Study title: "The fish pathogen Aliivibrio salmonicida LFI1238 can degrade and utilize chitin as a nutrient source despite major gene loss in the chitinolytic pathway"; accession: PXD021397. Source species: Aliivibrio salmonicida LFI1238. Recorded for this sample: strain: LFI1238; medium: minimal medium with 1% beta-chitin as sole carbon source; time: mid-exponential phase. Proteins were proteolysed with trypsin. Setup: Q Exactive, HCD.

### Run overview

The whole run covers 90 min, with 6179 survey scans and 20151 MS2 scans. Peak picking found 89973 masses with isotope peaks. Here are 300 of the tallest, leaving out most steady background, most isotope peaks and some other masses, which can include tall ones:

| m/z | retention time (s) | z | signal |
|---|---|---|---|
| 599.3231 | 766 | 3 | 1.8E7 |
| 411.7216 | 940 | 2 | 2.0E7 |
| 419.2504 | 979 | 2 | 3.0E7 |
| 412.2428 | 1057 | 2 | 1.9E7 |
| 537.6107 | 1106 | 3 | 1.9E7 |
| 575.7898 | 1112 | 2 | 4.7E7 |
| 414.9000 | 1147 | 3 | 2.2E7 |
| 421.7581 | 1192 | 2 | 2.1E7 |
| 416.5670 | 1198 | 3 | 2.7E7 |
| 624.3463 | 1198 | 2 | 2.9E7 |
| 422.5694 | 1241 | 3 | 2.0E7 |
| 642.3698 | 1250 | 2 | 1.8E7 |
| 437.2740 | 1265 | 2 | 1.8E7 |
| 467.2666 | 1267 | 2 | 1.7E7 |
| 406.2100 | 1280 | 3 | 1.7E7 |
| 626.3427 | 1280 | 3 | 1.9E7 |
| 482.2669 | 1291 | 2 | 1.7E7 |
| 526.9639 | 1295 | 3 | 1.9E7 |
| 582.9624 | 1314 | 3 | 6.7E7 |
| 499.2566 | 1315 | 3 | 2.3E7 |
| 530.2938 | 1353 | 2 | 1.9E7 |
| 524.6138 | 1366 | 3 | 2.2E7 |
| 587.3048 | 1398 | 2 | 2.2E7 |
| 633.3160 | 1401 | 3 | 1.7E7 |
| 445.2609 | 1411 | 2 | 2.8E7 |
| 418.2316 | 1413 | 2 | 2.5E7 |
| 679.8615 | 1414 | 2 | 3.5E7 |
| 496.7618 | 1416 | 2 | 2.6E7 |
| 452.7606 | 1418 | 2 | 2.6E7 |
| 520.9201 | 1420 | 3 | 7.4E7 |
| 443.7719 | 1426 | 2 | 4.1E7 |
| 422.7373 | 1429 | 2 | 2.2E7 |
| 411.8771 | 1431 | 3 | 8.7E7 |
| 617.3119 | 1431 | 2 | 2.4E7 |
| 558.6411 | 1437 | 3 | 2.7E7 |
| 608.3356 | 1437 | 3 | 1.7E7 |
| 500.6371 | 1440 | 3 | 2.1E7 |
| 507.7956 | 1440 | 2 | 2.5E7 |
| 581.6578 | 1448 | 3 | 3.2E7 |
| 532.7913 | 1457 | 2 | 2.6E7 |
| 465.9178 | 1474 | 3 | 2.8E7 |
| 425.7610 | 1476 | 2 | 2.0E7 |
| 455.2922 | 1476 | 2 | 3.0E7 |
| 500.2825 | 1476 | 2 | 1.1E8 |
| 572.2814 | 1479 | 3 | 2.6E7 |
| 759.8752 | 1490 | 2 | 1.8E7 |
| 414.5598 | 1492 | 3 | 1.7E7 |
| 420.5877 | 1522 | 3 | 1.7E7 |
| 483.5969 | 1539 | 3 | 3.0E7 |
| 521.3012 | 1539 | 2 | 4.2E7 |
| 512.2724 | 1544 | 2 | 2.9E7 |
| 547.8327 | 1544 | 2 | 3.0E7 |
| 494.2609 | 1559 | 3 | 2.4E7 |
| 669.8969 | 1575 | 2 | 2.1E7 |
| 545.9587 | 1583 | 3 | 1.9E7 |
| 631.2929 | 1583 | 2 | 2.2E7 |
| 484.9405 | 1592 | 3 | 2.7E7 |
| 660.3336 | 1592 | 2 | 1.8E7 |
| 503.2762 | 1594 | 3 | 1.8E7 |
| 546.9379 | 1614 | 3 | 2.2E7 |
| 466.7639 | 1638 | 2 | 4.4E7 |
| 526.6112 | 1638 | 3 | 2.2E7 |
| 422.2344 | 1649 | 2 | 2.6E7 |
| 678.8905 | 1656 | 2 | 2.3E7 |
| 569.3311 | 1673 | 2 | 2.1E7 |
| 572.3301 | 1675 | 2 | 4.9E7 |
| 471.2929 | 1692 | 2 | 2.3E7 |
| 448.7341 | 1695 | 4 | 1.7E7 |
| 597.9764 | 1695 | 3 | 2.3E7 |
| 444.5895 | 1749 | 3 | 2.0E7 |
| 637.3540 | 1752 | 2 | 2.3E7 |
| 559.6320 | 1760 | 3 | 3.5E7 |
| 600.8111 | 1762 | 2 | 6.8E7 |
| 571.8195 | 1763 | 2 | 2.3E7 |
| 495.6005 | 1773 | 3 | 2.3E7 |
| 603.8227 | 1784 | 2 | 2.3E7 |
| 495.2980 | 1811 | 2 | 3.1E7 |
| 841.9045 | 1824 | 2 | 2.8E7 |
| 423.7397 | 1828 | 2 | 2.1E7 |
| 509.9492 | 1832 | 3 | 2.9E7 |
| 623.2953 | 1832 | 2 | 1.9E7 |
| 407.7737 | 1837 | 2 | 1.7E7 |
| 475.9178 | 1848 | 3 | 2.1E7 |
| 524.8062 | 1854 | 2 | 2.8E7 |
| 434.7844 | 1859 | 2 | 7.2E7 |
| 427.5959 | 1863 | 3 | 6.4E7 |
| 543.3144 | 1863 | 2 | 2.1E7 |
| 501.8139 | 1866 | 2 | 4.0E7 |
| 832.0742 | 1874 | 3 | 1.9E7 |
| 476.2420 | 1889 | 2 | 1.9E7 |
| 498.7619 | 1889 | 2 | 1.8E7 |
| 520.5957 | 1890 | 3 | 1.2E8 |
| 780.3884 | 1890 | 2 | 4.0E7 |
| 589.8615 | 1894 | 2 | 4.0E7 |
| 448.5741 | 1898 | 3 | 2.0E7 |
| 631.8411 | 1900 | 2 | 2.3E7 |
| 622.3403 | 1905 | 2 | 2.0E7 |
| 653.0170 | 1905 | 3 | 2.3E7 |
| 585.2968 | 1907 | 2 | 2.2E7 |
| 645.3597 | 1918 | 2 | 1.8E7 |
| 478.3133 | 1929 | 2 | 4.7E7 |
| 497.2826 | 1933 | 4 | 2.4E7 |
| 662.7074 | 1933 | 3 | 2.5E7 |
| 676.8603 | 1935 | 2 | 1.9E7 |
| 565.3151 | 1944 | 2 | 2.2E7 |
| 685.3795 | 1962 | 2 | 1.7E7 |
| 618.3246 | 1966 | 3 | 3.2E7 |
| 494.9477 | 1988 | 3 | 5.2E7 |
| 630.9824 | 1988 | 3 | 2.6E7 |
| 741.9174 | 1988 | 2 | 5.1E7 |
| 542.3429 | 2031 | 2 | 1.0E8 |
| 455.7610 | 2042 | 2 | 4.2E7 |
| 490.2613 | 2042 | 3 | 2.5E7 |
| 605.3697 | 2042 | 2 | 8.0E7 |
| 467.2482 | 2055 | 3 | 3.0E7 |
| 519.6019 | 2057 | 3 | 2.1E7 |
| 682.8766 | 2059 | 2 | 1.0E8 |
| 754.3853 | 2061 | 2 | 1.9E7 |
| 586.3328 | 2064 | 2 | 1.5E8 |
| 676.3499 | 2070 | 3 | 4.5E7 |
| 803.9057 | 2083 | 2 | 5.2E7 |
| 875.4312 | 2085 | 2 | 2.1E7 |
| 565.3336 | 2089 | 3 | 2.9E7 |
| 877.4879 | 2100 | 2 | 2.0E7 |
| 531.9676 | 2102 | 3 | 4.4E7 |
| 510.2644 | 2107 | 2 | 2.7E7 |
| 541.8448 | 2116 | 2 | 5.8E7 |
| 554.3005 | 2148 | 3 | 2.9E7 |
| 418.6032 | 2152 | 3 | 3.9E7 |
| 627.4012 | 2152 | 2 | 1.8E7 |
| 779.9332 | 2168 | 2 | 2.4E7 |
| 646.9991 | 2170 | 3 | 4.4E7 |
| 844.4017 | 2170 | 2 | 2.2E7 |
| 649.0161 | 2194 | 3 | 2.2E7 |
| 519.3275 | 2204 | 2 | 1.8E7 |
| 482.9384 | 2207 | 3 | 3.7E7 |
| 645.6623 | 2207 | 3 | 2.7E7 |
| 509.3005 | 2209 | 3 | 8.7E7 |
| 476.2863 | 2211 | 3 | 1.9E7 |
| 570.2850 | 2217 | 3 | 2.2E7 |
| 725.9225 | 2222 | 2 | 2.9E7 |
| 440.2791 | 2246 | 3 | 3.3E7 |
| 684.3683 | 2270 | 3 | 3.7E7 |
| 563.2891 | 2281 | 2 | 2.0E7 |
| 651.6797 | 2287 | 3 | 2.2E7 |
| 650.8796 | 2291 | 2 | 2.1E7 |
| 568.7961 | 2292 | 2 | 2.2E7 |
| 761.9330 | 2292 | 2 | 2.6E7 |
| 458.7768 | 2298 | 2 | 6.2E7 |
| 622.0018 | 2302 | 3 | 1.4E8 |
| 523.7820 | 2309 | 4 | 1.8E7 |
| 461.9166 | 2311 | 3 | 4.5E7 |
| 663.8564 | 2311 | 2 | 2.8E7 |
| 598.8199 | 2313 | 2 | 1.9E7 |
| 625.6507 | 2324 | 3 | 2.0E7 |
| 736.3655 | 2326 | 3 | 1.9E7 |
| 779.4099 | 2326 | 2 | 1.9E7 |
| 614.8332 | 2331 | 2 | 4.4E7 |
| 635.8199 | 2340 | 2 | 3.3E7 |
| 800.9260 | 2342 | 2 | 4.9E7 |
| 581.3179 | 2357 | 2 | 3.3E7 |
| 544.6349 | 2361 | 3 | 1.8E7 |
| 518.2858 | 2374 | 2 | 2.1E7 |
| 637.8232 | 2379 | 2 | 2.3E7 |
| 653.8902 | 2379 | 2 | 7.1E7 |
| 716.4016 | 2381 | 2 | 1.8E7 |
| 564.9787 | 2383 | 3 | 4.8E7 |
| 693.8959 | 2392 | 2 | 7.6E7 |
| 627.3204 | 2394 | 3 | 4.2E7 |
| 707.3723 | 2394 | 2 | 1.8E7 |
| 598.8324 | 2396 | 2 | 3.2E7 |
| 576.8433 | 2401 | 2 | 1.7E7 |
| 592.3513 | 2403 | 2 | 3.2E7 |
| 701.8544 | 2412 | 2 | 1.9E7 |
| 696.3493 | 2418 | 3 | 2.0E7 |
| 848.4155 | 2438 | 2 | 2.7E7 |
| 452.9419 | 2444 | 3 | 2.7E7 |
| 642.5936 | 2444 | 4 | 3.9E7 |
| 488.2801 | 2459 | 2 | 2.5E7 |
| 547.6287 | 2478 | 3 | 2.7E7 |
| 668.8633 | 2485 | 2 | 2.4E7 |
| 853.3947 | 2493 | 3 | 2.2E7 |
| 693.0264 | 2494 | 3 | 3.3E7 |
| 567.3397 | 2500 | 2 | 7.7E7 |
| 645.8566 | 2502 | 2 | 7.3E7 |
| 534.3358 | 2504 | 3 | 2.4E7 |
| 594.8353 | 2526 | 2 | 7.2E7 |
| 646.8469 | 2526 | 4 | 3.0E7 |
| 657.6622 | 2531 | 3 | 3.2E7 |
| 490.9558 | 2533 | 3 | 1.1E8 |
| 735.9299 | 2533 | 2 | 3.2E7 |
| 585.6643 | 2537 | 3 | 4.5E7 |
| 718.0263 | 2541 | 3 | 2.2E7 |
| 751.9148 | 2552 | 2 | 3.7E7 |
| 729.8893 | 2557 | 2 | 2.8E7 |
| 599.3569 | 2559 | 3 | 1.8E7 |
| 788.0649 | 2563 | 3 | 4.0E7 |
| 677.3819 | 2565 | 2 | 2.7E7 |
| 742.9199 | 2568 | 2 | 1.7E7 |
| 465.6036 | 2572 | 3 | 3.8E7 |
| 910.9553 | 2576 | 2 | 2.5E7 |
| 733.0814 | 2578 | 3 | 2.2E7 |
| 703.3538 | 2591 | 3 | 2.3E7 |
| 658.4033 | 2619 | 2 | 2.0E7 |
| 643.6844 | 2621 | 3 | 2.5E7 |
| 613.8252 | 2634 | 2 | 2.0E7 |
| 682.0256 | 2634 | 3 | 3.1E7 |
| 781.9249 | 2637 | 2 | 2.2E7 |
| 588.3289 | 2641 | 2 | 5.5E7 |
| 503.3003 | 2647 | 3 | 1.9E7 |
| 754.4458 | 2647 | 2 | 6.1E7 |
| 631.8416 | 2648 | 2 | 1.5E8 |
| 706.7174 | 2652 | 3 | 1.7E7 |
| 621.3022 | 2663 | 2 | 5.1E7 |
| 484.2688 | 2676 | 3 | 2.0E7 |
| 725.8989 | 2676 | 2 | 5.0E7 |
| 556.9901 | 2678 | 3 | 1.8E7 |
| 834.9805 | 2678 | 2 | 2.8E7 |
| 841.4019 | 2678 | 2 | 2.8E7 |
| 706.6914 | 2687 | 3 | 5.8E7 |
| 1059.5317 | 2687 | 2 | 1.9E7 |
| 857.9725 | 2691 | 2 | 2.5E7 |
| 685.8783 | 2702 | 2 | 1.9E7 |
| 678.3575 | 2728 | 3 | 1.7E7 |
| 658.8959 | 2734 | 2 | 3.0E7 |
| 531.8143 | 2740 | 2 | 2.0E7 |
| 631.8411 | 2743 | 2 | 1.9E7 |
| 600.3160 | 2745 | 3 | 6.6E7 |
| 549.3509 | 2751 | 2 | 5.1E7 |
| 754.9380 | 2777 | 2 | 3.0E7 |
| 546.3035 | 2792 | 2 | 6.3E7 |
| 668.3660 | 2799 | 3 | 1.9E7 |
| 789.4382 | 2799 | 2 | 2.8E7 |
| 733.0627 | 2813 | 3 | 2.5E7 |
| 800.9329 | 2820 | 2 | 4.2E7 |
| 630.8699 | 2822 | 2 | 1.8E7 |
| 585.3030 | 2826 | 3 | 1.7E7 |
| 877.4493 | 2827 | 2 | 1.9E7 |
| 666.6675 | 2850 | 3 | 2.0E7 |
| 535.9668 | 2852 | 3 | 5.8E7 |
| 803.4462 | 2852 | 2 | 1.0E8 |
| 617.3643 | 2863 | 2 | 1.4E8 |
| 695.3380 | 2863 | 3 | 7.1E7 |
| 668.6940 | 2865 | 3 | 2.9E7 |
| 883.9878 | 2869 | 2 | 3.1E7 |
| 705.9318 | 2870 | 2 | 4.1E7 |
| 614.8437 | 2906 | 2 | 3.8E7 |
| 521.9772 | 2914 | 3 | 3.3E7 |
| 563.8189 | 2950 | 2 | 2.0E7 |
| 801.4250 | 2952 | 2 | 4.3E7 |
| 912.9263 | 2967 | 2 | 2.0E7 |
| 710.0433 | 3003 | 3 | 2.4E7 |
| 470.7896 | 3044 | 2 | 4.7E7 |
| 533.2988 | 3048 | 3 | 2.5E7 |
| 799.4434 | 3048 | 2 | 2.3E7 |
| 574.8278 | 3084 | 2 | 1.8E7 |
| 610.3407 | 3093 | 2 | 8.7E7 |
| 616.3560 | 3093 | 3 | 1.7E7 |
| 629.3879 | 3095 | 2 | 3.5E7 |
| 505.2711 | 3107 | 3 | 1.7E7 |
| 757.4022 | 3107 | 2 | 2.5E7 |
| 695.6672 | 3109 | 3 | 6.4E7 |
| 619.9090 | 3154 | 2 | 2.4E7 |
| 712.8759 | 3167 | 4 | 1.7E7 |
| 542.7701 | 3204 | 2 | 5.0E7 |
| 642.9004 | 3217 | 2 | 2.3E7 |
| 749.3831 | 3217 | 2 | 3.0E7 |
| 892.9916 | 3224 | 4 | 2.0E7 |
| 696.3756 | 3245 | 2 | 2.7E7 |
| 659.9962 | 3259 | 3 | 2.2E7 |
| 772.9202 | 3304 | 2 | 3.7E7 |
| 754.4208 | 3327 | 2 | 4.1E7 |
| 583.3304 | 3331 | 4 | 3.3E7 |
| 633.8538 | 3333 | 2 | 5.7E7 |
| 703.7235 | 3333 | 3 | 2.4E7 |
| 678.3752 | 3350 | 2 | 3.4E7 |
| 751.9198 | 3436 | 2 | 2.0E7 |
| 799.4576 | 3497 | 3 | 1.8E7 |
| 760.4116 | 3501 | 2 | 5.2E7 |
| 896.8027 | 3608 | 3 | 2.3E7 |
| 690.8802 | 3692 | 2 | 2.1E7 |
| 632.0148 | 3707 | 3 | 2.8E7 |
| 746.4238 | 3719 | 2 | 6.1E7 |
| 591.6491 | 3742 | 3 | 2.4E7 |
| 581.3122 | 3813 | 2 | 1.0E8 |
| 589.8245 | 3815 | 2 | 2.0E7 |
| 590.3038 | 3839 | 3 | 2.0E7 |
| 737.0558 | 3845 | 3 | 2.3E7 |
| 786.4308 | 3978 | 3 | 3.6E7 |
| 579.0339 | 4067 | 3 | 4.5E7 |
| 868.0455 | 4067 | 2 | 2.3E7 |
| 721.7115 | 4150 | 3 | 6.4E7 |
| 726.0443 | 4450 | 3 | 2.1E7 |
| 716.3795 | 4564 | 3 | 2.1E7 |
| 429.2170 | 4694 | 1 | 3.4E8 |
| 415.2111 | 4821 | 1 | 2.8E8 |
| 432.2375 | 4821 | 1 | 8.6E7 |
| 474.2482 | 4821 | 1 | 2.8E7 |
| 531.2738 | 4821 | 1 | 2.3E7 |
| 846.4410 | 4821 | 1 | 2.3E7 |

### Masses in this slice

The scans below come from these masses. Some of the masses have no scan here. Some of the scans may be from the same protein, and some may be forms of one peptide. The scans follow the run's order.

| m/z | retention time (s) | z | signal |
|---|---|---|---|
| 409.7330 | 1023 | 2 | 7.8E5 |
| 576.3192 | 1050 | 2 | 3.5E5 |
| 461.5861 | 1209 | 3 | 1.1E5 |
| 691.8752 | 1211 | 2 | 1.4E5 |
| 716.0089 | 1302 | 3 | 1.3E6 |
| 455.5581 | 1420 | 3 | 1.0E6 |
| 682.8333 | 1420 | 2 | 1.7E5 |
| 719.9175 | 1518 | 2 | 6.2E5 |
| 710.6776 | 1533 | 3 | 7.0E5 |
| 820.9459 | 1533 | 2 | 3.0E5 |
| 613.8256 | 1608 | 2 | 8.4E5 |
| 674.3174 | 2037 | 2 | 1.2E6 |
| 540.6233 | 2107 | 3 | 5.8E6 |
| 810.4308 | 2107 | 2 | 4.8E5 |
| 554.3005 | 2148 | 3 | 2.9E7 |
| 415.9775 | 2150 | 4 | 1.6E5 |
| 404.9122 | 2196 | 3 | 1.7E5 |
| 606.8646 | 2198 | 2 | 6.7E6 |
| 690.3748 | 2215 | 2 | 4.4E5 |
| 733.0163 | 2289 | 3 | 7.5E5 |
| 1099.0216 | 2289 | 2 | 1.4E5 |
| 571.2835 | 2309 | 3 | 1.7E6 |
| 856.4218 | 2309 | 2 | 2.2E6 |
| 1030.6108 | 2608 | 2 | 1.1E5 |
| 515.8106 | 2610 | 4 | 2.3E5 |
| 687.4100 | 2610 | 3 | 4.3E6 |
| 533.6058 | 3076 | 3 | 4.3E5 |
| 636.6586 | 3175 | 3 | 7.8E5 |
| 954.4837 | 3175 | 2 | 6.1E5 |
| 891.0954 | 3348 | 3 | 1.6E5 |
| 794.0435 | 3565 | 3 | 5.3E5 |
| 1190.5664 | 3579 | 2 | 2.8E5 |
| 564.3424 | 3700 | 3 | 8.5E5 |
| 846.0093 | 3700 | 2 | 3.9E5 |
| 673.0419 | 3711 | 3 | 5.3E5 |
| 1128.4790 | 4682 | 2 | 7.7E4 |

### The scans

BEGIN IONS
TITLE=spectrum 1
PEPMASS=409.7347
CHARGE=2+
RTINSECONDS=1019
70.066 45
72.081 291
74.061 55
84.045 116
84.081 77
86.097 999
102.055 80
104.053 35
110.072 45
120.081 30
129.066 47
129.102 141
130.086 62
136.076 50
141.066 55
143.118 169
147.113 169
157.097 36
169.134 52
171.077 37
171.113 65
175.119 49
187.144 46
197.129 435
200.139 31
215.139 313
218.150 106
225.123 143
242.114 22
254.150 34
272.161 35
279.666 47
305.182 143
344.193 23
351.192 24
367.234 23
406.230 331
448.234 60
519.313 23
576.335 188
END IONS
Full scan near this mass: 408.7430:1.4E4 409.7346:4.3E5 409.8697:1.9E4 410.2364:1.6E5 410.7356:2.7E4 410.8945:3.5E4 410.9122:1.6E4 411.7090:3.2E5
Peak identities: Imm-T 74.061, Imm-E-H2O 84.045, Imm-K-NH3 84.081, Imm-L/I 86.097, a1+ 102.055, y1-H2O+ 129.102, y1-NH3+ 130.086, internal LG-CO 143.118, y1+ 147.113, internal LG 171.113, y2-H2O+ 200.139, a2+ 215.139, y2+ 218.150, b2-H2O+ 225.123, a3+ 272.161, y6-H2O++ 279.666, y3+ 305.182, y4+ 406.230, y5+ 519.313, y6+ 576.335
Assignment: ELGLTSAK [99%]
Protein: General L-amino acid-binding periplasmic protein (aapJ, B6EHS9)

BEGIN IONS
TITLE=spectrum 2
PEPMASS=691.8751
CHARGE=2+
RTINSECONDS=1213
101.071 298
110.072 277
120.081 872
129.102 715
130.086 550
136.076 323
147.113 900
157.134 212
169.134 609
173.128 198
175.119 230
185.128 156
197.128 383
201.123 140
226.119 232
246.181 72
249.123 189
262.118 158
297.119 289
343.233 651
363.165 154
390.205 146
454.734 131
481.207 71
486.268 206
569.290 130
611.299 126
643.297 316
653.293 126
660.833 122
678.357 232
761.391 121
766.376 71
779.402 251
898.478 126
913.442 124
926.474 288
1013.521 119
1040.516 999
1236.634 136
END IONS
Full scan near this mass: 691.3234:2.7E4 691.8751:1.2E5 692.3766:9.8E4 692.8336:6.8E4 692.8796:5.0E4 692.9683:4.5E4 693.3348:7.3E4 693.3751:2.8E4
Peak identities: Imm-F 120.081, y1-H2O+ 129.102, y1-NH3+ 130.086, Imm-Y 136.076, y1+ 147.113, internal PV-CO 169.134, internal VT-CO 173.128, internal PV 197.128, internal VT 201.123, y2+ 246.181, internal TF 249.123, internal FN 262.118, y3+ 343.233, internal TFN 363.165, b7++ 390.205, b8-H2O++ 454.734, b10++ 569.290, b6+ 678.357, b7-H2O+ 761.391, b7+ 779.402, a8+ 898.478, b8+ 926.474, b9+ 1040.516, b11+ 1236.634
Assignment: RGVTTYTFNPVK [99%]
Protein: Sodium/proton-dependent alanine carrier protein (VSAL_II1002, B6ESR1)

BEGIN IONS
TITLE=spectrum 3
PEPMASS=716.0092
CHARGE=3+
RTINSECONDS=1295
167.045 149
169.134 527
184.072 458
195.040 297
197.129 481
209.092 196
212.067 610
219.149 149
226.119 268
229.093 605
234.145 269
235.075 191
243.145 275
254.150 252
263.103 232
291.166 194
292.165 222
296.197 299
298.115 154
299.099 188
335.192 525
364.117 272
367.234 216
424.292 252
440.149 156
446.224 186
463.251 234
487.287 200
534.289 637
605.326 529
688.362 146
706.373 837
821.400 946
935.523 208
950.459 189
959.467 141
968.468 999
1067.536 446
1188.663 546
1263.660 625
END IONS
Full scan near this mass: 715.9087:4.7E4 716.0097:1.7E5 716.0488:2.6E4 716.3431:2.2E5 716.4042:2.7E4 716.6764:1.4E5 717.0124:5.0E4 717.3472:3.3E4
Peak identities: internal PV-CO 169.134, internal PV 197.129, b2-NH3+ 212.067, b2+ 229.093, y2+ 234.145, internal SM[+15.9949] 235.075, internal FD 263.103, internal YK 292.165, internal PVV 296.197, b3-H2O+ 298.115, b3-NH3+ 299.099, y3+ 335.192, internal SM[+15.9949]E 364.117, internal KPVV 424.292, internal M[+15.9949]EY 440.149, y4-NH3+ 446.224, y4+ 463.251, y5+ 534.289, y6+ 605.326, y7-H2O+ 688.362, y7+ 706.373, y8+ 821.400, y9-H2O+ 950.459, y17++ 959.467, y9+ 968.468, y10+ 1067.536, y12+ 1263.660
Assignment: NNSM[+15.9949]EYKPVVFDTAAQTSK [99%]
Protein: General L-amino acid-binding periplasmic protein (aapJ, B6EHS9)

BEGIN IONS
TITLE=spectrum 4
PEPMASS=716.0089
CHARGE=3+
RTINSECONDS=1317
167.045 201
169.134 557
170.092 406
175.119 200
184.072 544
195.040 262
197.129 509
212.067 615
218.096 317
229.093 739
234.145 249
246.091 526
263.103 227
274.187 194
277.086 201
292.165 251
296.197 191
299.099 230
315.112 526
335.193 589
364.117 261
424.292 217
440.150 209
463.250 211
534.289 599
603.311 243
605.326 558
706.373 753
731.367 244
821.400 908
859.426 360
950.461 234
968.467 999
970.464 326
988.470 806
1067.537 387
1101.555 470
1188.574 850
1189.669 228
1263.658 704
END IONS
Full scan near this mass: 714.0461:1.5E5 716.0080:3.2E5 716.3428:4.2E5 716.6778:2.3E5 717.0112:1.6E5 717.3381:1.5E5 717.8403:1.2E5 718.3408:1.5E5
Same precursor as scan 3 and at about the same time. Recurring here: scan 3's y4+, y5+, y6+, y7+, y8+, y9+, y10+ and y12+.
Peak identities: internal PV-CO 169.134, internal PV 197.129, b2-NH3+ 212.067, b2+ 229.093, y2+ 234.145, internal FD 263.103, internal M[+15.9949]E 277.086, internal YK 292.165, internal PVV 296.197, b3-NH3+ 299.099, y3+ 335.193, internal SM[+15.9949]E 364.117, internal KPVV 424.292, internal M[+15.9949]EY 440.150, y4+ 463.250, y5+ 534.289, y6+ 605.326, y7+ 706.373, y8+ 821.400, y9-H2O+ 950.461, y9+ 968.467, y10+ 1067.537, y12+ 1263.658
Assignment: NNSM[+15.9949]EYKPVVFDTAAQTSK [99%]
Protein: General L-amino acid-binding periplasmic protein (aapJ, B6EHS9)

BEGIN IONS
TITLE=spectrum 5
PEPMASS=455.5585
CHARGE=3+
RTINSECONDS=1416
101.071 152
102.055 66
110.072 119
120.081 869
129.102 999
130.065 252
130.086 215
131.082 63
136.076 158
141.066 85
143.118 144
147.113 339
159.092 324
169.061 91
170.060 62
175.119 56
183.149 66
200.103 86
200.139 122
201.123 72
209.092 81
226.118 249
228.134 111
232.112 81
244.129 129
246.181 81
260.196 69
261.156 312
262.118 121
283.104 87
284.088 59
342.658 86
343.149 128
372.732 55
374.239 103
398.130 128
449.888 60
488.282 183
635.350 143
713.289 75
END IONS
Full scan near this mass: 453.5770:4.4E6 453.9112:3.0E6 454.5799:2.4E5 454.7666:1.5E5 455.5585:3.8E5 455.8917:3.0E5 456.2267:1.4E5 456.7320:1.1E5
Peak identities: a1+ 101.071, Imm-F 120.081, y1-H2O+ 129.102, y1-NH3+ 130.086, y2++ 131.082, y1+ 147.113, Imm-W 159.092, b2-NH3+ 169.061, internal NI-CO 200.139, internal NI 228.134, y2-NH3+ 244.129, y2+ 261.156, internal FN 262.118, b3-H2O+ 283.104, b3-NH3+ 284.088, y3+ 374.239, b4-H2O+ 398.130, y4+ 488.282, y5+ 635.350, b6-NH3+ 713.289
Assignment: QGDDKWFNINK [99%]
Protein: General L-amino acid-binding periplasmic protein (aapJ, B6EHS9)

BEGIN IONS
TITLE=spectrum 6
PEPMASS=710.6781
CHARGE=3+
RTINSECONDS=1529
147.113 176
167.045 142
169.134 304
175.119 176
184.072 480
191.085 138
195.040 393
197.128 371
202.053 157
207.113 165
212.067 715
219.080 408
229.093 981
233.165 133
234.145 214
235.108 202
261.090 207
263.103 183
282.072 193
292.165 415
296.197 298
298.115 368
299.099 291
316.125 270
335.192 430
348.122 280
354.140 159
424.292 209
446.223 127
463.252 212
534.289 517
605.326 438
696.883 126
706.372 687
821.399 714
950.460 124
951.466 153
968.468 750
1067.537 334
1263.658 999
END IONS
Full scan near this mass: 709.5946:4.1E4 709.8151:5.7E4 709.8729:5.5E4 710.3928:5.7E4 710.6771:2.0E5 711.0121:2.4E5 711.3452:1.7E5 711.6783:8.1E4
Relative to scan 4, the neutral mass is about 15.99 Da lighter. The peaks in common include that scan's y4+, y5+, y6+, y7+, y8+, y9+, y10+ and y12+.
Peak identities: y1+ 147.113, internal PV-CO 169.134, internal SM-CO 191.085, internal PV 197.128, b2-NH3+ 212.067, internal SM 219.080, b2+ 229.093, y2+ 234.145, internal FD-CO 235.108, internal ME 261.090, internal FD 263.103, internal YK 292.165, internal PVV 296.197, b3-H2O+ 298.115, b3-NH3+ 299.099, b3+ 316.125, y3+ 335.192, internal SME 348.122, internal KPVV 424.292, y4-NH3+ 446.223, y4+ 463.252, y5+ 534.289, y6+ 605.326, y7+ 706.372, y8+ 821.399, y9-H2O+ 950.460, y17++ 951.466, y9+ 968.468, y10+ 1067.537, y12+ 1263.658
Assignment: NNSMEYKPVVFDTAAQTSK [99%]
Protein: General L-amino acid-binding periplasmic protein (aapJ, B6EHS9)

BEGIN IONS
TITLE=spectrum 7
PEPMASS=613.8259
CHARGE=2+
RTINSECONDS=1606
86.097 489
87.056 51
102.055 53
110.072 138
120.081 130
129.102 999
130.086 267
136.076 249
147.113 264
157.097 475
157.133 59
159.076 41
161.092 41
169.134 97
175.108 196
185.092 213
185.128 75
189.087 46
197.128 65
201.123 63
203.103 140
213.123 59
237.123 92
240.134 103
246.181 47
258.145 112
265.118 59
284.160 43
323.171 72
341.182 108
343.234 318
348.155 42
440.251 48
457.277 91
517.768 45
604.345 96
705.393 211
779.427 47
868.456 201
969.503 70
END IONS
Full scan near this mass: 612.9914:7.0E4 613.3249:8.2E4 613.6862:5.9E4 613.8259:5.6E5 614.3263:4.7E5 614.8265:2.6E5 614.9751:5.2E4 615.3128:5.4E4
Compared with scan 2, the neutral mass is about 156.10 Da lighter. The peaks in common include that scan's y1+, y2+ and y3+.
Peak identities: Imm-N 87.056, Imm-F 120.081, a2+ 129.102, y1-NH3+ 130.086, Imm-Y 136.076, y1+ 147.113, b2+ 157.097, internal PV-CO 169.134, internal TT-CO 175.108, internal TT-H2O 185.092, internal PV 197.128, internal VT 201.123, internal TT 203.103, internal TY-CO 237.123, b3-H2O+ 240.134, y2+ 246.181, b3+ 258.145, internal TY 265.118, b4-H2O+ 341.182, y3+ 343.234, y4-NH3+ 440.251, y4+ 457.277, y5+ 604.345, y6+ 705.393, y7+ 868.456, y8+ 969.503
Assignment: GVTTYTFNPVK [99%]
Protein: Sodium/proton-dependent alanine carrier protein (VSAL_II1002, B6ESR1)

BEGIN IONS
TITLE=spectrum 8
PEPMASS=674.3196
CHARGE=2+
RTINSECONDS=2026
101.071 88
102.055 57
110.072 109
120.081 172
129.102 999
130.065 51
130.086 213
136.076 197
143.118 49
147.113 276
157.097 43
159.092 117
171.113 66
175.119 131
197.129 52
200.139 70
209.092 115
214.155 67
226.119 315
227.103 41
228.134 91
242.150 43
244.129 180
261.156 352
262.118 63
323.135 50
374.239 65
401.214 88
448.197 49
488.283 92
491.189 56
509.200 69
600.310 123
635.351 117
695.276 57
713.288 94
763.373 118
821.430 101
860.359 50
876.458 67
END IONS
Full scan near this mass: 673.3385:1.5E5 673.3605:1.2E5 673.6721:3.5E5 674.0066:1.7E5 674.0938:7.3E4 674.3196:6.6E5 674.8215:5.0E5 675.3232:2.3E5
Compared with scan 5, the neutral mass is about 17.03 Da lighter. The peaks in common include scan 5's y1+, y2+, y3+, y4+ and y5+.
Peak identities: Imm-Q 101.071, Imm-F 120.081, y1-H2O+ 129.102, y1-NH3+ 130.086, y1+ 147.113, Imm-W 159.092, y2-NH3+ 244.129, y2+ 261.156, y3+ 374.239, internal WFN 448.197, y4+ 488.283, b5-H2O+ 509.200, y5+ 635.351, b6-H2O+ 695.276, b6+ 713.288, y6+ 821.430, b7+ 860.359
Assignment: [-17.0265]-QGDDKWFNINK [99%]
Protein: General L-amino acid-binding periplasmic protein (aapJ, B6EHS9)
Probable second peptide in the scan: VALQGNM[+15.9949]DPSILYAQPER, 3+, precursor 673.34. Ions: b2+ 171.113, y1+ 175.119, y3+ 401.214, y5+ 600.310, y6+ 763.373, y7+ 876.458

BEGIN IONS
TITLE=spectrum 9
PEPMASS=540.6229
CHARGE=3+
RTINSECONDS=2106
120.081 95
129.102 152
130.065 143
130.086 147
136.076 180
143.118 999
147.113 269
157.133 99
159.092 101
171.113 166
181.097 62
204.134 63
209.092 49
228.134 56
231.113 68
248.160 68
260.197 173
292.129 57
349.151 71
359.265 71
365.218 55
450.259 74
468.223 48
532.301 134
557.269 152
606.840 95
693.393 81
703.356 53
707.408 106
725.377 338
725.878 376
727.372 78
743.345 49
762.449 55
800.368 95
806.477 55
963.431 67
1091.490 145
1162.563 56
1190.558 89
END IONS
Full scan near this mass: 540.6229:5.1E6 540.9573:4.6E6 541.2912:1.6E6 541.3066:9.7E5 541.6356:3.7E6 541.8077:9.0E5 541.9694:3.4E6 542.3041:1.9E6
Peak identities: y1-H2O+ 129.102, y1-NH3+ 130.086, Imm-Y 136.076, a2+ 143.118, y1+ 147.113, Imm-W 159.092, b2+ 171.113, b3+ 228.134, y2+ 260.197, internal YQ 292.129, internal GYQ 349.151, y3+ 359.265, y6+ 707.408, y12++ 725.377, y12++ isotope 725.878, b7+ 727.372
Assignment: GLGIRDDWGYQVIK [99%]
Protein: General L-amino acid-binding periplasmic protein (aapJ, B6EHS9)

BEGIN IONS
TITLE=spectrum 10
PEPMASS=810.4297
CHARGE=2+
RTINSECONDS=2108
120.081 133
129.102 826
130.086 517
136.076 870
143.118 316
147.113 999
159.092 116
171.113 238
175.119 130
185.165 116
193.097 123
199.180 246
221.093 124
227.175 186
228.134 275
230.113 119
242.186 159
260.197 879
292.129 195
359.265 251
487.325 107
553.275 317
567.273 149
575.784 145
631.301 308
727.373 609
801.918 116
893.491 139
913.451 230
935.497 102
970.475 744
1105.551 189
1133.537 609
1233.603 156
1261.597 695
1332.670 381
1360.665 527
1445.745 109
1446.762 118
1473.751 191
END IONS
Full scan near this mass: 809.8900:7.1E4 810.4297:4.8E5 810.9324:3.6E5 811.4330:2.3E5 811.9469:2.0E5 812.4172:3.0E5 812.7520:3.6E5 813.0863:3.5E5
Same neutral mass as scan 9, in a different charge state and at about the same time. The peaks in common include that scan's b2+, b3+, b7+, y1+, y2+ and y3+.
Peak identities: y1-H2O+ 129.102, y1-NH3+ 130.086, Imm-Y 136.076, a2+ 143.118, y1+ 147.113, Imm-W 159.092, b2+ 171.113, internal GY-CO 193.097, internal GY 221.093, b3+ 228.134, y2-H2O+ 242.186, y2+ 260.197, internal YQ 292.129, y3+ 359.265, y4+ 487.325, y9-H2O++ 553.275, b10++ 567.273, b11++ 631.301, b7+ 727.373, parent-NH3++ 801.918, y7+ 893.491, b8+ 913.451, b9+ 970.475, b10+ 1133.537, a11+ 1233.603, b11+ 1261.597, a12+ 1332.670, b12+ 1360.665, a13+ 1445.745, b13+ 1473.751
Assignment: GLGIRDDWGYQVIK [99%]
Protein: General L-amino acid-binding periplasmic protein (aapJ, B6EHS9)

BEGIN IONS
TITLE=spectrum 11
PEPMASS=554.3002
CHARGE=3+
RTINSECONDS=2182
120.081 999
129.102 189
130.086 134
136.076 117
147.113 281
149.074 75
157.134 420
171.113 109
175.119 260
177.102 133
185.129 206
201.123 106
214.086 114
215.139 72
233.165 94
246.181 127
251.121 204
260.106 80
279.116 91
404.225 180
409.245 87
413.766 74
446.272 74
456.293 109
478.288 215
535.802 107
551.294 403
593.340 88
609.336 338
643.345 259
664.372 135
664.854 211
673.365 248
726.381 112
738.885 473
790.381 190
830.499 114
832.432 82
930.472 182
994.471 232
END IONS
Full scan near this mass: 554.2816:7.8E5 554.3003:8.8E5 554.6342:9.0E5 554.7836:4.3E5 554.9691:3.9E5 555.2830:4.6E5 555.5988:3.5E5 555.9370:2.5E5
Peak identities: Imm-F 120.081, y1+ 175.119, y4+ 404.225, y5+ 551.294, y6+ 664.372, b11++ 664.854, b7-H2O+ 832.432
Assignment: LHQQELTFIFATGR [90%]; or ALMQFDETLRPALR [5%]
Protein: Hydrolase (VSAL_I2932, B6EGQ1)

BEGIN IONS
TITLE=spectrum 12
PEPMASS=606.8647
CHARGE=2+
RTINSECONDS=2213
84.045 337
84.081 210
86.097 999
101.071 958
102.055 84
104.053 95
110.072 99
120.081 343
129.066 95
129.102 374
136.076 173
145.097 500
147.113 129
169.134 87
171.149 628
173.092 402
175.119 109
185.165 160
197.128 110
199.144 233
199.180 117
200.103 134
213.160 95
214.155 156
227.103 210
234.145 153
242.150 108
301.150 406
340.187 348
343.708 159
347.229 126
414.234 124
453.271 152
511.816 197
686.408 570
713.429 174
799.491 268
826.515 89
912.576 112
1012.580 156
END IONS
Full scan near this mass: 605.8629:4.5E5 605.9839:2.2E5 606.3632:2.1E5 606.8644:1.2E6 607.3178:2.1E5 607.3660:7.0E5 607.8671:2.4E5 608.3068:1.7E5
Peak identities: Imm-E-H2O 84.045, Imm-K-NH3 84.081, Imm-L/I 86.097, Imm-Q 101.071, Imm-E 102.055, y1-H2O+ 129.102, a2+ 145.097, y1+ 147.113, b2+ 173.092, internal AQ 200.103, internal QI-CO 214.155, internal PE 227.103, y2+ 234.145, internal QI 242.150, b3+ 301.150, internal LPE 340.187, y6++ 343.708, y3+ 347.229, b4+ 414.234, internal ILPE 453.271, y9-H2O++ 511.816, y6+ 686.408, y7+ 799.491, y8+ 912.576
Assignment: TAQILPEIISK [99%]
Protein: General L-amino acid-binding periplasmic protein (aapJ, B6EHS9)

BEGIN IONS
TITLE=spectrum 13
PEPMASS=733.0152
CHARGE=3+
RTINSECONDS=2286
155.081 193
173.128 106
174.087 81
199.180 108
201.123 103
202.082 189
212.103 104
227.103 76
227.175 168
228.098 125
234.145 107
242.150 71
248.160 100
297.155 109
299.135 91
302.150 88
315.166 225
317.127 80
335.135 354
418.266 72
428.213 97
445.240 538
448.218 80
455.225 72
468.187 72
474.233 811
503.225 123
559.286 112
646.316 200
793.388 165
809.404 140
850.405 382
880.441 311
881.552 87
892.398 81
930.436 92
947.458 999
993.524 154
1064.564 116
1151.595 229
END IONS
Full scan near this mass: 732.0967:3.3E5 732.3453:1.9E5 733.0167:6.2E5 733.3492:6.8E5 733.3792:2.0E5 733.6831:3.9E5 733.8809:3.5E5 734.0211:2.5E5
Peak identities: internal PG 155.081, internal SN-CO 174.087, internal SN 202.082, internal NP 212.103, y2+ 234.145, internal LQ 242.150, internal SNP 299.135, internal PGF 302.150, b3-H2O+ 317.127, b3+ 335.135, y4-NH3+ 428.213, y4+ 445.240, b4+ 448.218, y9++ 474.233, internal PGFSN 503.225, y5+ 559.286, y6+ 646.316, y7+ 793.388, y8+ 850.405, b8+ 892.398, y9-NH3+ 930.436, y9+ 947.458
Assignment: NGYLQC[+57.0215]GVSTGLPGFSNPNSK [99%]
Protein: General L-amino acid-binding periplasmic protein (aapJ, B6EHS9)

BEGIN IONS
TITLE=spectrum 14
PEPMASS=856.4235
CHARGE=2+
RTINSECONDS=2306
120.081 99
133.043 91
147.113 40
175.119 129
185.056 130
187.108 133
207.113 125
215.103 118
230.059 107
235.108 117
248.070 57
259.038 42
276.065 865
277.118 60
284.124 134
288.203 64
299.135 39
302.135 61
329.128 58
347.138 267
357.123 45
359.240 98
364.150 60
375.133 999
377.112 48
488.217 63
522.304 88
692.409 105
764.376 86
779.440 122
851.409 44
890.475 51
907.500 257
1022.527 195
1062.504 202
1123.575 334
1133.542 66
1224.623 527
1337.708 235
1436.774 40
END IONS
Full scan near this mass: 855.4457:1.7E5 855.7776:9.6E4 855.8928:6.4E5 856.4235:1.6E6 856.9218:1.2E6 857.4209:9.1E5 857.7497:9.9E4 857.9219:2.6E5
Peak identities: a1+ 133.043, y1+ 175.119, internal YA-CO 207.113, internal YA 235.108, a2+ 248.070, b2+ 276.065, y2+ 288.203, a3+ 347.138, b3-H2O+ 357.123, y3+ 359.240, b3+ 375.133, b4+ 488.217, y4+ 522.304, y6+ 692.409, y7+ 779.440, y8-NH3+ 890.475, y8+ 907.500, y9+ 1022.527, y10+ 1123.575, y11+ 1224.623, y12+ 1337.708, y13+ 1436.774
Assignment: C[+57.0215]DVLTTDQSGLYALR [99%]
Protein: General L-amino acid-binding periplasmic protein (aapJ, B6EHS9)
Probable second peptide in the scan: DVSFEAPNSPNMFQK, 2+, precursor 855.89. Ions: y1+ 147.113, b2+ 215.103, b3+ 302.135, y6+ 764.376, y7+ 851.409, y9+ 1062.504, y10+ 1133.542

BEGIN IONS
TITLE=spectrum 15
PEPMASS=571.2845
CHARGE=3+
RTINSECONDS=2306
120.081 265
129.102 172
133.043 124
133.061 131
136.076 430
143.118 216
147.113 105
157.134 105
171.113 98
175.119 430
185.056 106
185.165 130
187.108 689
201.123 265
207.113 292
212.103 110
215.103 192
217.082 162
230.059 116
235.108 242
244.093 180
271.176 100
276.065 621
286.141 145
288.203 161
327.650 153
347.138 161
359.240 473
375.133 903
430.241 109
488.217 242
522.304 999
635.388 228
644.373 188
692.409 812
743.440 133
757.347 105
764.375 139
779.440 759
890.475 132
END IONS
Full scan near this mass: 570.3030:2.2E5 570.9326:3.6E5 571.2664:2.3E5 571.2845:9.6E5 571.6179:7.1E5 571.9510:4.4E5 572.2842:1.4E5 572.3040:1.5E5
Same neutral mass as scan 14, at another charge and at about the same time. Recurring here: scan 14's b3+, b4+, y1+, y2+, y3+, y4+, y6+ and y7+.
Peak identities: a1+ 133.043, Imm-Y 136.076, internal GL-CO 143.118, internal GL 171.113, y1+ 175.119, internal DV-CO 187.108, internal YA-CO 207.113, internal DV 215.103, internal TD 217.082, internal YA 235.108, internal DQ 244.093, y2-NH3+ 271.176, b2+ 276.065, y2+ 288.203, a3+ 347.138, y3+ 359.240, b3+ 375.133, b4+ 488.217, y4+ 522.304, y5+ 635.388, y6+ 692.409, y7+ 779.440, y8-NH3+ 890.475
Assignment: C[+57.0215]DVLTTDQSGLYALR [99%]
Protein: General L-amino acid-binding periplasmic protein (aapJ, B6EHS9)

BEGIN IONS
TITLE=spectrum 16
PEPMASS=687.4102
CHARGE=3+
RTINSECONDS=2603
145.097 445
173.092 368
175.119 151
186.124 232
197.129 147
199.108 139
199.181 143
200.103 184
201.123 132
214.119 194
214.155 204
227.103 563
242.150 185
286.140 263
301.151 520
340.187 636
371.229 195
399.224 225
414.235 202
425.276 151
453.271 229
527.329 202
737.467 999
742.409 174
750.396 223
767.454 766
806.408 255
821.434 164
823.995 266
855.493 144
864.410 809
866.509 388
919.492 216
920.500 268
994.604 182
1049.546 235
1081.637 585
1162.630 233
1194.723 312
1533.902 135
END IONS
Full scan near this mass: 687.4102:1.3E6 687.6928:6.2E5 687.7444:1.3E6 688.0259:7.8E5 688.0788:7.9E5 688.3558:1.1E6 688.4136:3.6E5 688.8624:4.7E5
Compared with scan 12, this peptide measures about 847.49 Da heavier. Shared peaks include scan 12's b2+, b3+ and b4+. Moved by the same mass: that scan's y1+ to 994.604 (y9+ here), y2+ to 1081.637 (y10+ here).
Peak identities: a2+ 145.097, b2+ 173.092, y1+ 175.119, internal PV 197.129, internal PE-CO 199.108, internal AQ 200.103, internal IS 201.123, internal QI-CO 214.155, internal PE 227.103, internal QI 242.150, b3+ 301.151, internal LPE 340.187, b4+ 414.235, internal ILPE 453.271, y5+ 527.329, y7+ 737.467, b14++ 767.454, y15++ 823.995, y9+ 994.604, y10+ 1081.637, b14+ 1533.902
Assignment: TAQILPEIISKEPLGPVVR [99%]
Protein: General L-amino acid-binding periplasmic protein (aapJ, B6EHS9)

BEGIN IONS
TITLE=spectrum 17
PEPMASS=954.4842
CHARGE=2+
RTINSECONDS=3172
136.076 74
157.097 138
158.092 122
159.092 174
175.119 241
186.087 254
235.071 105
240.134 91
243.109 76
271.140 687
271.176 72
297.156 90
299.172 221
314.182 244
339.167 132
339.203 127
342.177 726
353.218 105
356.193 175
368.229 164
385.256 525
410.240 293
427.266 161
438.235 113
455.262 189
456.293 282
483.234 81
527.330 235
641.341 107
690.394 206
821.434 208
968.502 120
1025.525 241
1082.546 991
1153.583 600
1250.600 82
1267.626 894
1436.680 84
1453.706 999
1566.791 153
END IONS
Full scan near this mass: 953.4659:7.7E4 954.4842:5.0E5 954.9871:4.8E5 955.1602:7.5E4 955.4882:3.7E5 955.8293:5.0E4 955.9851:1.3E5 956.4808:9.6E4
Peak identities: Imm-Y 136.076, b2+ 157.097, y1-NH3+ 158.092, Imm-W 159.092, y1+ 175.119, internal NA 186.087, internal AAP 240.134, internal NAG 243.109, b3+ 271.140, y2-NH3+ 271.176, internal NAL 299.172, a4+ 314.182, b4+ 342.177, internal AAPI 353.218, y3-NH3+ 368.229, y3+ 385.256, a5+ 427.266, b5-NH3+ 438.235, b5+ 455.262, y4+ 456.293, y5+ 527.330, b6+ 641.341, y6+ 690.394, y7+ 821.434, y8+ 968.502, y9+ 1025.525, y10+ 1082.546, y11+ 1153.583, y12-NH3+ 1250.600, y12+ 1267.626, y13-NH3+ 1436.680, y13+ 1453.706, y14+ 1566.791
Assignment: GVNALWNAGGFMYAAPIR [99%]
Protein: General L-amino acid-binding periplasmic protein (aapJ, B6EHS9)

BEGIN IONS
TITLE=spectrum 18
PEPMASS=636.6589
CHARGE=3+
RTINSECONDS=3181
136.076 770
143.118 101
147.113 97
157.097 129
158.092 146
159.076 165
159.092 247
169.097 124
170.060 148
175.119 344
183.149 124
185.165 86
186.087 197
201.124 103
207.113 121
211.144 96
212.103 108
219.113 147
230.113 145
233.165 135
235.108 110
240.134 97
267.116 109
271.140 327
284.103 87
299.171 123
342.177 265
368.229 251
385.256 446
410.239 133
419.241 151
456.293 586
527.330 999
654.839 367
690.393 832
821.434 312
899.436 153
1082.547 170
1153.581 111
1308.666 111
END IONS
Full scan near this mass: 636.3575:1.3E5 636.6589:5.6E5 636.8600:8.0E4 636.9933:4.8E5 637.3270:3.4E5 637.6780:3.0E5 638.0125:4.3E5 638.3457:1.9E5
The same neutral mass as scan 17, at another charge and at about the same time. Recurring here: scan 17's y1+, y3+, y4+, y5+, y6+, y7+, y10+ and y11+.
Peak identities: Imm-Y 136.076, b2+ 157.097, y1-NH3+ 158.092, Imm-W 159.092, internal AP 169.097, y1+ 175.119, internal PI-CO 183.149, internal NA 186.087, internal YA-CO 207.113, internal PI 211.144, internal YA 235.108, internal AAP 240.134, b3+ 271.140, internal NAL 299.171, b4+ 342.177, y3-NH3+ 368.229, y3+ 385.256, y4+ 456.293, y5+ 527.330, y6+ 690.393, y7+ 821.434, y10+ 1082.547, y11+ 1153.581
Assignment: GVNALWNAGGFMYAAPIR [99%]
Protein: General L-amino acid-binding periplasmic protein (aapJ, B6EHS9)

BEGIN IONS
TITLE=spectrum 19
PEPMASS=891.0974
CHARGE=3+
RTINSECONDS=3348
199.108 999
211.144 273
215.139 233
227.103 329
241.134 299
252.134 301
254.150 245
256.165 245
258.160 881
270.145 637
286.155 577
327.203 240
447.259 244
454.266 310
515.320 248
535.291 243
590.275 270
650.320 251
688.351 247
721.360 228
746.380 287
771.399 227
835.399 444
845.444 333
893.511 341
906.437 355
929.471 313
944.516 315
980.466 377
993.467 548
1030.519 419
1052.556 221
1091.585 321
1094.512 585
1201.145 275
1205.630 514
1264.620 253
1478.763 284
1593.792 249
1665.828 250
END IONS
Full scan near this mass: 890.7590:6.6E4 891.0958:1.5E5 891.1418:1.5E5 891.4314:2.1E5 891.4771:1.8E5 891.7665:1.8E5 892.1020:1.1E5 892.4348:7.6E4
Peak identities: a2+ 258.160, b2+ 286.155, y4+ 535.291, y5+ 650.320, b6+ 688.351, y6+ 721.360, y7-CH4SO+ 771.399, y7+ 835.399, y8+ 906.437, y9-CH4SO+ 929.471, y9+ 993.467, y10-CH4SO+ 1030.519, y10+ 1094.512, y12+ 1264.620
Assignment: WVLSAMINAEEYGITSANADQM[+15.9949]LK [90%]
Protein: General L-amino acid-binding periplasmic protein (aapJ, B6EHS9)
Probable second peptide in the scan: TPAPTVGVVALADSSVNFVVRPWC[+57.0215]K, 3+, precursor 890.81. Ions: b2+ 199.108, b3+ 270.145, y4+ 590.275, y5+ 746.380, y6+ 845.444, b10+ 893.511, y7+ 944.516, y8+ 1091.585, y9+ 1205.630, y12+ 1478.763, y13+ 1593.792

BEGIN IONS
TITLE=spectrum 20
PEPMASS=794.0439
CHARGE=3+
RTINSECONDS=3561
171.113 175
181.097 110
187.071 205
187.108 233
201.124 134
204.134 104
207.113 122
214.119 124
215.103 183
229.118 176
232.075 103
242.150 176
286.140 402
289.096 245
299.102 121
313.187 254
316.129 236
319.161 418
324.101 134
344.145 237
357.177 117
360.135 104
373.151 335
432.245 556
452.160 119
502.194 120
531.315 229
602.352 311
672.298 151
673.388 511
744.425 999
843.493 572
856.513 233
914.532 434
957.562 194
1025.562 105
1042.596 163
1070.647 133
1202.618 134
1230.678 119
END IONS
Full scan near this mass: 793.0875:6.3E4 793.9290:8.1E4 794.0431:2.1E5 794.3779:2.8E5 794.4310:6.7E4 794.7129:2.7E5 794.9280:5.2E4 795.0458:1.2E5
Peak identities: internal GI 171.113, b2+ 187.071, internal DV-CO 187.108, internal ID-CO 201.124, internal AAA 214.119, internal DV 215.103, internal ID 229.118, internal AVA 242.150, internal GID 286.140, internal C[+57.0215]Q 289.096, internal AVAA 313.187, internal EW 316.129, y3+ 319.161, internal YC[+57.0215] 324.101, internal DVE 344.145, internal C[+57.0215]QA 360.135, b3+ 373.151, y4+ 432.245, internal YC[+57.0215]Q 452.160, b4+ 502.194, y5+ 531.315, y6+ 602.352, b6+ 672.298, y7+ 673.388, y8+ 744.425, y9+ 843.493, y10+ 914.532, y11-NH3+ 1025.562, y11+ 1042.596, y12+ 1202.618
Assignment: GEWEGIDVEYC[+57.0215]QAVAAAVLGDK [99%]
Protein: General L-amino acid-binding periplasmic protein (aapJ, B6EHS9)

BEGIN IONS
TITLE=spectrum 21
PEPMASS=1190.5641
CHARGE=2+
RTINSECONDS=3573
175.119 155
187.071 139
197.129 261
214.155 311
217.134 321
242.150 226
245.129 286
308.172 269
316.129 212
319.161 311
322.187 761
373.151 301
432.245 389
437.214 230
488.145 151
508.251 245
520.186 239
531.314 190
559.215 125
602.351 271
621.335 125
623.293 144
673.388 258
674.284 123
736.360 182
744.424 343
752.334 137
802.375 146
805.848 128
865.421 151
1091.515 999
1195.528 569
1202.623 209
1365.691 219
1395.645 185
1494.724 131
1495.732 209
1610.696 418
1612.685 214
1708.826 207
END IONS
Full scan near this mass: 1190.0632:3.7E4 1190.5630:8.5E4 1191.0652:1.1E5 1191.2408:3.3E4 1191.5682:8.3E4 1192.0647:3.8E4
The same neutral mass as scan 20, in a different charge state and at about the same time. The peaks in common include scan 20's b3+, y3+, y4+, y5+, y6+, y7+, y8+ and y12+.
Peak identities: b2+ 187.071, internal AVA 242.150, y3+ 319.161, b3+ 373.151, y4+ 432.245, y5+ 531.314, b5+ 559.215, y6+ 602.351, y7+ 673.388, y8+ 744.424, y12+ 1202.623, y13+ 1365.691, y14+ 1494.724, y14+ isotope 1495.732, y16+ 1708.826
Assignment: GEWEGIDVEYC[+57.0215]QAVAAAVLGDK [99%]
Protein: General L-amino acid-binding periplasmic protein (aapJ, B6EHS9)

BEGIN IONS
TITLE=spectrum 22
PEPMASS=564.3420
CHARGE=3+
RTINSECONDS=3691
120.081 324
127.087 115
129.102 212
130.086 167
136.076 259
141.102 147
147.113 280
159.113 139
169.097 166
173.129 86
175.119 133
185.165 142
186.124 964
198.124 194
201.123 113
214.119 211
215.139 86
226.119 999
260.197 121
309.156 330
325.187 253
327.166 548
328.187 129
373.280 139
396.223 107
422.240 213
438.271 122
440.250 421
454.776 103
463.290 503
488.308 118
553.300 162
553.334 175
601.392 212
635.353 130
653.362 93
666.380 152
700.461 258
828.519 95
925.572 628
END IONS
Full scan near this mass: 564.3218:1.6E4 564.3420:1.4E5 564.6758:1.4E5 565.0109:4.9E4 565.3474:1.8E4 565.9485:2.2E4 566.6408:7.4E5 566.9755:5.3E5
Peak identities: y1-H2O+ 129.102, y1-NH3+ 130.086, y1+ 147.113, a2+ 186.124, internal PQ-CO 198.124, b2+ 214.119, internal TL 215.139, internal PQ 226.119, y2+ 260.197, internal PQT-H2O 309.156, internal VPQ 325.187, internal PQT 327.166, internal VID 328.187, y3+ 373.280, internal IPQV 438.271, internal PQTL 440.250, y8-NH3++ 454.776, y8++ 463.290, y4+ 488.308, internal PQVID 553.300, internal PQTLI 553.334, y5+ 601.392, b6-H2O+ 635.353, b6+ 653.362, internal PQVIDL 666.380, y6+ 700.461, y7+ 828.519, y8+ 925.572
Assignment: NVPQTLIPQVIDLLK [99%]
Protein: Hydrolase (VSAL_I2932, B6EGQ1)

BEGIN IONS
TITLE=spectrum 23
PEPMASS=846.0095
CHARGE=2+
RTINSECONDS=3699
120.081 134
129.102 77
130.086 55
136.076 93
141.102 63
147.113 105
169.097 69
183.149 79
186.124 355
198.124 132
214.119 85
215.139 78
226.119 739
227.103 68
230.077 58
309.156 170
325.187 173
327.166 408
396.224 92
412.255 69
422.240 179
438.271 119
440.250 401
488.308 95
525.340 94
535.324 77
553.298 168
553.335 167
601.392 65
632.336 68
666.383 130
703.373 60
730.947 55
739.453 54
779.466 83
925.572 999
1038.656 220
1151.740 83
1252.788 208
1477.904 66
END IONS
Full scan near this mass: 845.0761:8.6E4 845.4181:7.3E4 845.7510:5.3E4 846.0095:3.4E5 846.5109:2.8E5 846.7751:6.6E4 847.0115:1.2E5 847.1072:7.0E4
The same neutral mass as scan 22, in a different charge state and at about the same time. Recurring here: scan 22's b2+, y1+, y4+, y5+ and y8+.
Peak identities: y1-H2O+ 129.102, y1-NH3+ 130.086, y1+ 147.113, a2+ 186.124, b2+ 214.119, internal PQT-H2O 309.156, internal VPQ 325.187, internal PQT 327.166, internal IPQV 438.271, internal PQTL 440.250, y4+ 488.308, internal PQVID 553.298, internal PQTLI 553.335, y5+ 601.392, internal PQVIDL 666.383, y13-NH3++ 730.947, y13++ 739.453, y8+ 925.572, y9+ 1038.656, y10+ 1151.740, y11+ 1252.788, y13+ 1477.904
Assignment: NVPQTLIPQVIDLLK [99%]
Protein: Hydrolase (VSAL_I2932, B6EGQ1)

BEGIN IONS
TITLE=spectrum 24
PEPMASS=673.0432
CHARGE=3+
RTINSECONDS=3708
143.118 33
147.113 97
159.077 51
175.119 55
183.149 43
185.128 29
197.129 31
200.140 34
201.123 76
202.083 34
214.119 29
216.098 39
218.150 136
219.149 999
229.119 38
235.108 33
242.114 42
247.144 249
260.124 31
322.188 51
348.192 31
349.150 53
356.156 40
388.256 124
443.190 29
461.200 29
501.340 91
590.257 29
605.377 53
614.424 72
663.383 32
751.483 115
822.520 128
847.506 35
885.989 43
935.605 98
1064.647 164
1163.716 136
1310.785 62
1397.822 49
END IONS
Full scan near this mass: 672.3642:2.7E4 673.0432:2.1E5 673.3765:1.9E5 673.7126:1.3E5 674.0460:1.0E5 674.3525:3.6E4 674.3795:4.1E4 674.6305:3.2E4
Peak identities: y1+ 147.113, internal TG 159.077, internal LA 185.128, y2-H2O+ 200.140, y2-NH3+ 201.123, internal NS 202.083, internal TN 216.098, y2+ 218.150, a2+ 219.149, internal VE 229.119, internal SF 235.108, internal TGT-H2O 242.114, b2+ 247.144, internal TGT 260.124, internal LAH 322.188, b3+ 348.192, internal NSF 349.150, y4+ 388.256, y5+ 501.340, y6+ 614.424, y7+ 751.483, y8+ 822.520, y17++ 885.989, y9+ 935.605, y10+ 1064.647, y11+ 1163.716, y12+ 1310.785, y13+ 1397.822
Assignment: FVTGTNSFVELAHLLGIAK [99%]
Protein: Probable phage regulatory protein CI (VSAL_I1010, B6EIQ1)

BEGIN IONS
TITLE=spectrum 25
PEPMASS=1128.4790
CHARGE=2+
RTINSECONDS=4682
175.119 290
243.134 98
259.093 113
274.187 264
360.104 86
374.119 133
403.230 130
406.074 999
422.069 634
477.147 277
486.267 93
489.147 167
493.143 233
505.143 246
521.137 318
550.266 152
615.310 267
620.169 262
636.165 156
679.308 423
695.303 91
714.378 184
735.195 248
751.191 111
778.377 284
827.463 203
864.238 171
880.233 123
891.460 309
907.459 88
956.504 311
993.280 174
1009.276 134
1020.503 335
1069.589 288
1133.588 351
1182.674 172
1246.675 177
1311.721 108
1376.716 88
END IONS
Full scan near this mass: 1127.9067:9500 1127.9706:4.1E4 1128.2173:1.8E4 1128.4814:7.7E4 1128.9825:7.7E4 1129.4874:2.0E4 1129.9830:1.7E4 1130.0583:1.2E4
Peak identities: nothing assigned
Assignment: no reliable match
Several fragments fit a peptide of similar m/z: C[+57.0215]DM[+15.9949]VDDEELLELVEM[+15.9949]EVR, 2+, precursor 1128.49. Ions: y1+ 175.119, y2+ 274.187, y3+ 403.230, y4+ 550.266, y5+ 679.308, y6+ 778.377, y7+ 891.460, y8+ 1020.503, y9+ 1133.588, y10+ 1246.675

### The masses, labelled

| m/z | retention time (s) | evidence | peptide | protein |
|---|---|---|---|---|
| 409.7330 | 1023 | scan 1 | ELGLTSAK | aapJ |
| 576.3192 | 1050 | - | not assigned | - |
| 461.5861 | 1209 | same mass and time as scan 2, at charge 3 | RGVTTYTFNPVK | Sodium/proton-dependent alanine carrier protein (B6ESR1) |
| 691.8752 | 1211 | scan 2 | RGVTTYTFNPVK | Sodium/proton-dependent alanine carrier protein (B6ESR1) |
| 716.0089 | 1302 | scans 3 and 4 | NNSM[+15.9949]EYKPVVFDTAAQTSK | aapJ |
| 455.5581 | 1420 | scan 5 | QGDDKWFNINK | aapJ |
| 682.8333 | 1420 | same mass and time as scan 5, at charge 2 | QGDDKWFNINK | aapJ |
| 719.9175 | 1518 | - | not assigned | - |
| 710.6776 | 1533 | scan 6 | NNSMEYKPVVFDTAAQTSK | aapJ |
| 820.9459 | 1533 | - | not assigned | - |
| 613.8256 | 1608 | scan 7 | GVTTYTFNPVK | Sodium/proton-dependent alanine carrier protein (B6ESR1) |
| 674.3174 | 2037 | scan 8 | [-17.0265]-QGDDKWFNINK | aapJ |
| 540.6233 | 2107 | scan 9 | GLGIRDDWGYQVIK | aapJ |
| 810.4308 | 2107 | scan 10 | GLGIRDDWGYQVIK | aapJ |
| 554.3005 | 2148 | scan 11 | LHQQELTFIFATGR | Hydrolase (B6EGQ1) |
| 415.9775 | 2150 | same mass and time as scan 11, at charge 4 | LHQQELTFIFATGR | Hydrolase (B6EGQ1) |
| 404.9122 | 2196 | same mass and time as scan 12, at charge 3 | TAQILPEIISK | aapJ |
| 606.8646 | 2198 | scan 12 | TAQILPEIISK | aapJ |
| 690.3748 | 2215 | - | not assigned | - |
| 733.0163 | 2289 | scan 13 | NGYLQC[+57.0215]GVSTGLPGFSNPNSK | aapJ |
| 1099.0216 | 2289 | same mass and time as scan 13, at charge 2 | NGYLQC[+57.0215]GVSTGLPGFSNPNSK | aapJ |
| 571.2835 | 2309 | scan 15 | C[+57.0215]DVLTTDQSGLYALR | aapJ |
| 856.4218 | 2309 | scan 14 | C[+57.0215]DVLTTDQSGLYALR | aapJ |
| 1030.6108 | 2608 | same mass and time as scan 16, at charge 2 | TAQILPEIISKEPLGPVVR | aapJ |
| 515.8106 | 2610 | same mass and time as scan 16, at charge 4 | TAQILPEIISKEPLGPVVR | aapJ |
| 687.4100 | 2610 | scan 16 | TAQILPEIISKEPLGPVVR | aapJ |
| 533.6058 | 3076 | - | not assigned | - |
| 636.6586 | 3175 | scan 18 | GVNALWNAGGFMYAAPIR | aapJ |
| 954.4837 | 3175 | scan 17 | GVNALWNAGGFMYAAPIR | aapJ |
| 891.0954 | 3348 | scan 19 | WVLSAMINAEEYGITSANADQM[+15.9949]LK | aapJ |
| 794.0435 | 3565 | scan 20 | GEWEGIDVEYC[+57.0215]QAVAAAVLGDK | aapJ |
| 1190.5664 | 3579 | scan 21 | GEWEGIDVEYC[+57.0215]QAVAAAVLGDK | aapJ |
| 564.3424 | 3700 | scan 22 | NVPQTLIPQVIDLLK | Hydrolase (B6EGQ1) |
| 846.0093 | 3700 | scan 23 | NVPQTLIPQVIDLLK | Hydrolase (B6EGQ1) |
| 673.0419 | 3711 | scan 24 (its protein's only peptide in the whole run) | FVTGTNSFVELAHLLGIAK | Probable phage regulatory protein CI (B6EIQ1) (rests on one peptide) |
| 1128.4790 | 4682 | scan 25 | not assigned | - |

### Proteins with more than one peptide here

- Scans 1, 3, 4, 5, 6, 8, 9, 10, 12, 13, 14, 15, 16, 17, 18, 19, 20 and 21: 11 peptides of General L-amino acid-binding periplasmic protein (aapJ, B6EHS9). These scans cover residues 36-78, 137-144, 169-187, 194-208, 216-269, 288-301 and 325-342 of its 342 residues.
- Scans 2 and 7: 2 peptides of Sodium/proton-dependent alanine carrier protein (VSAL_II1002, B6ESR1). These scans cover residues 468-479 of its 500 residues.
- Scans 11, 22 and 23: 2 peptides of Hydrolase (VSAL_I2932, B6EGQ1). These scans cover residues 31-44 and 82-96 of its 265 residues.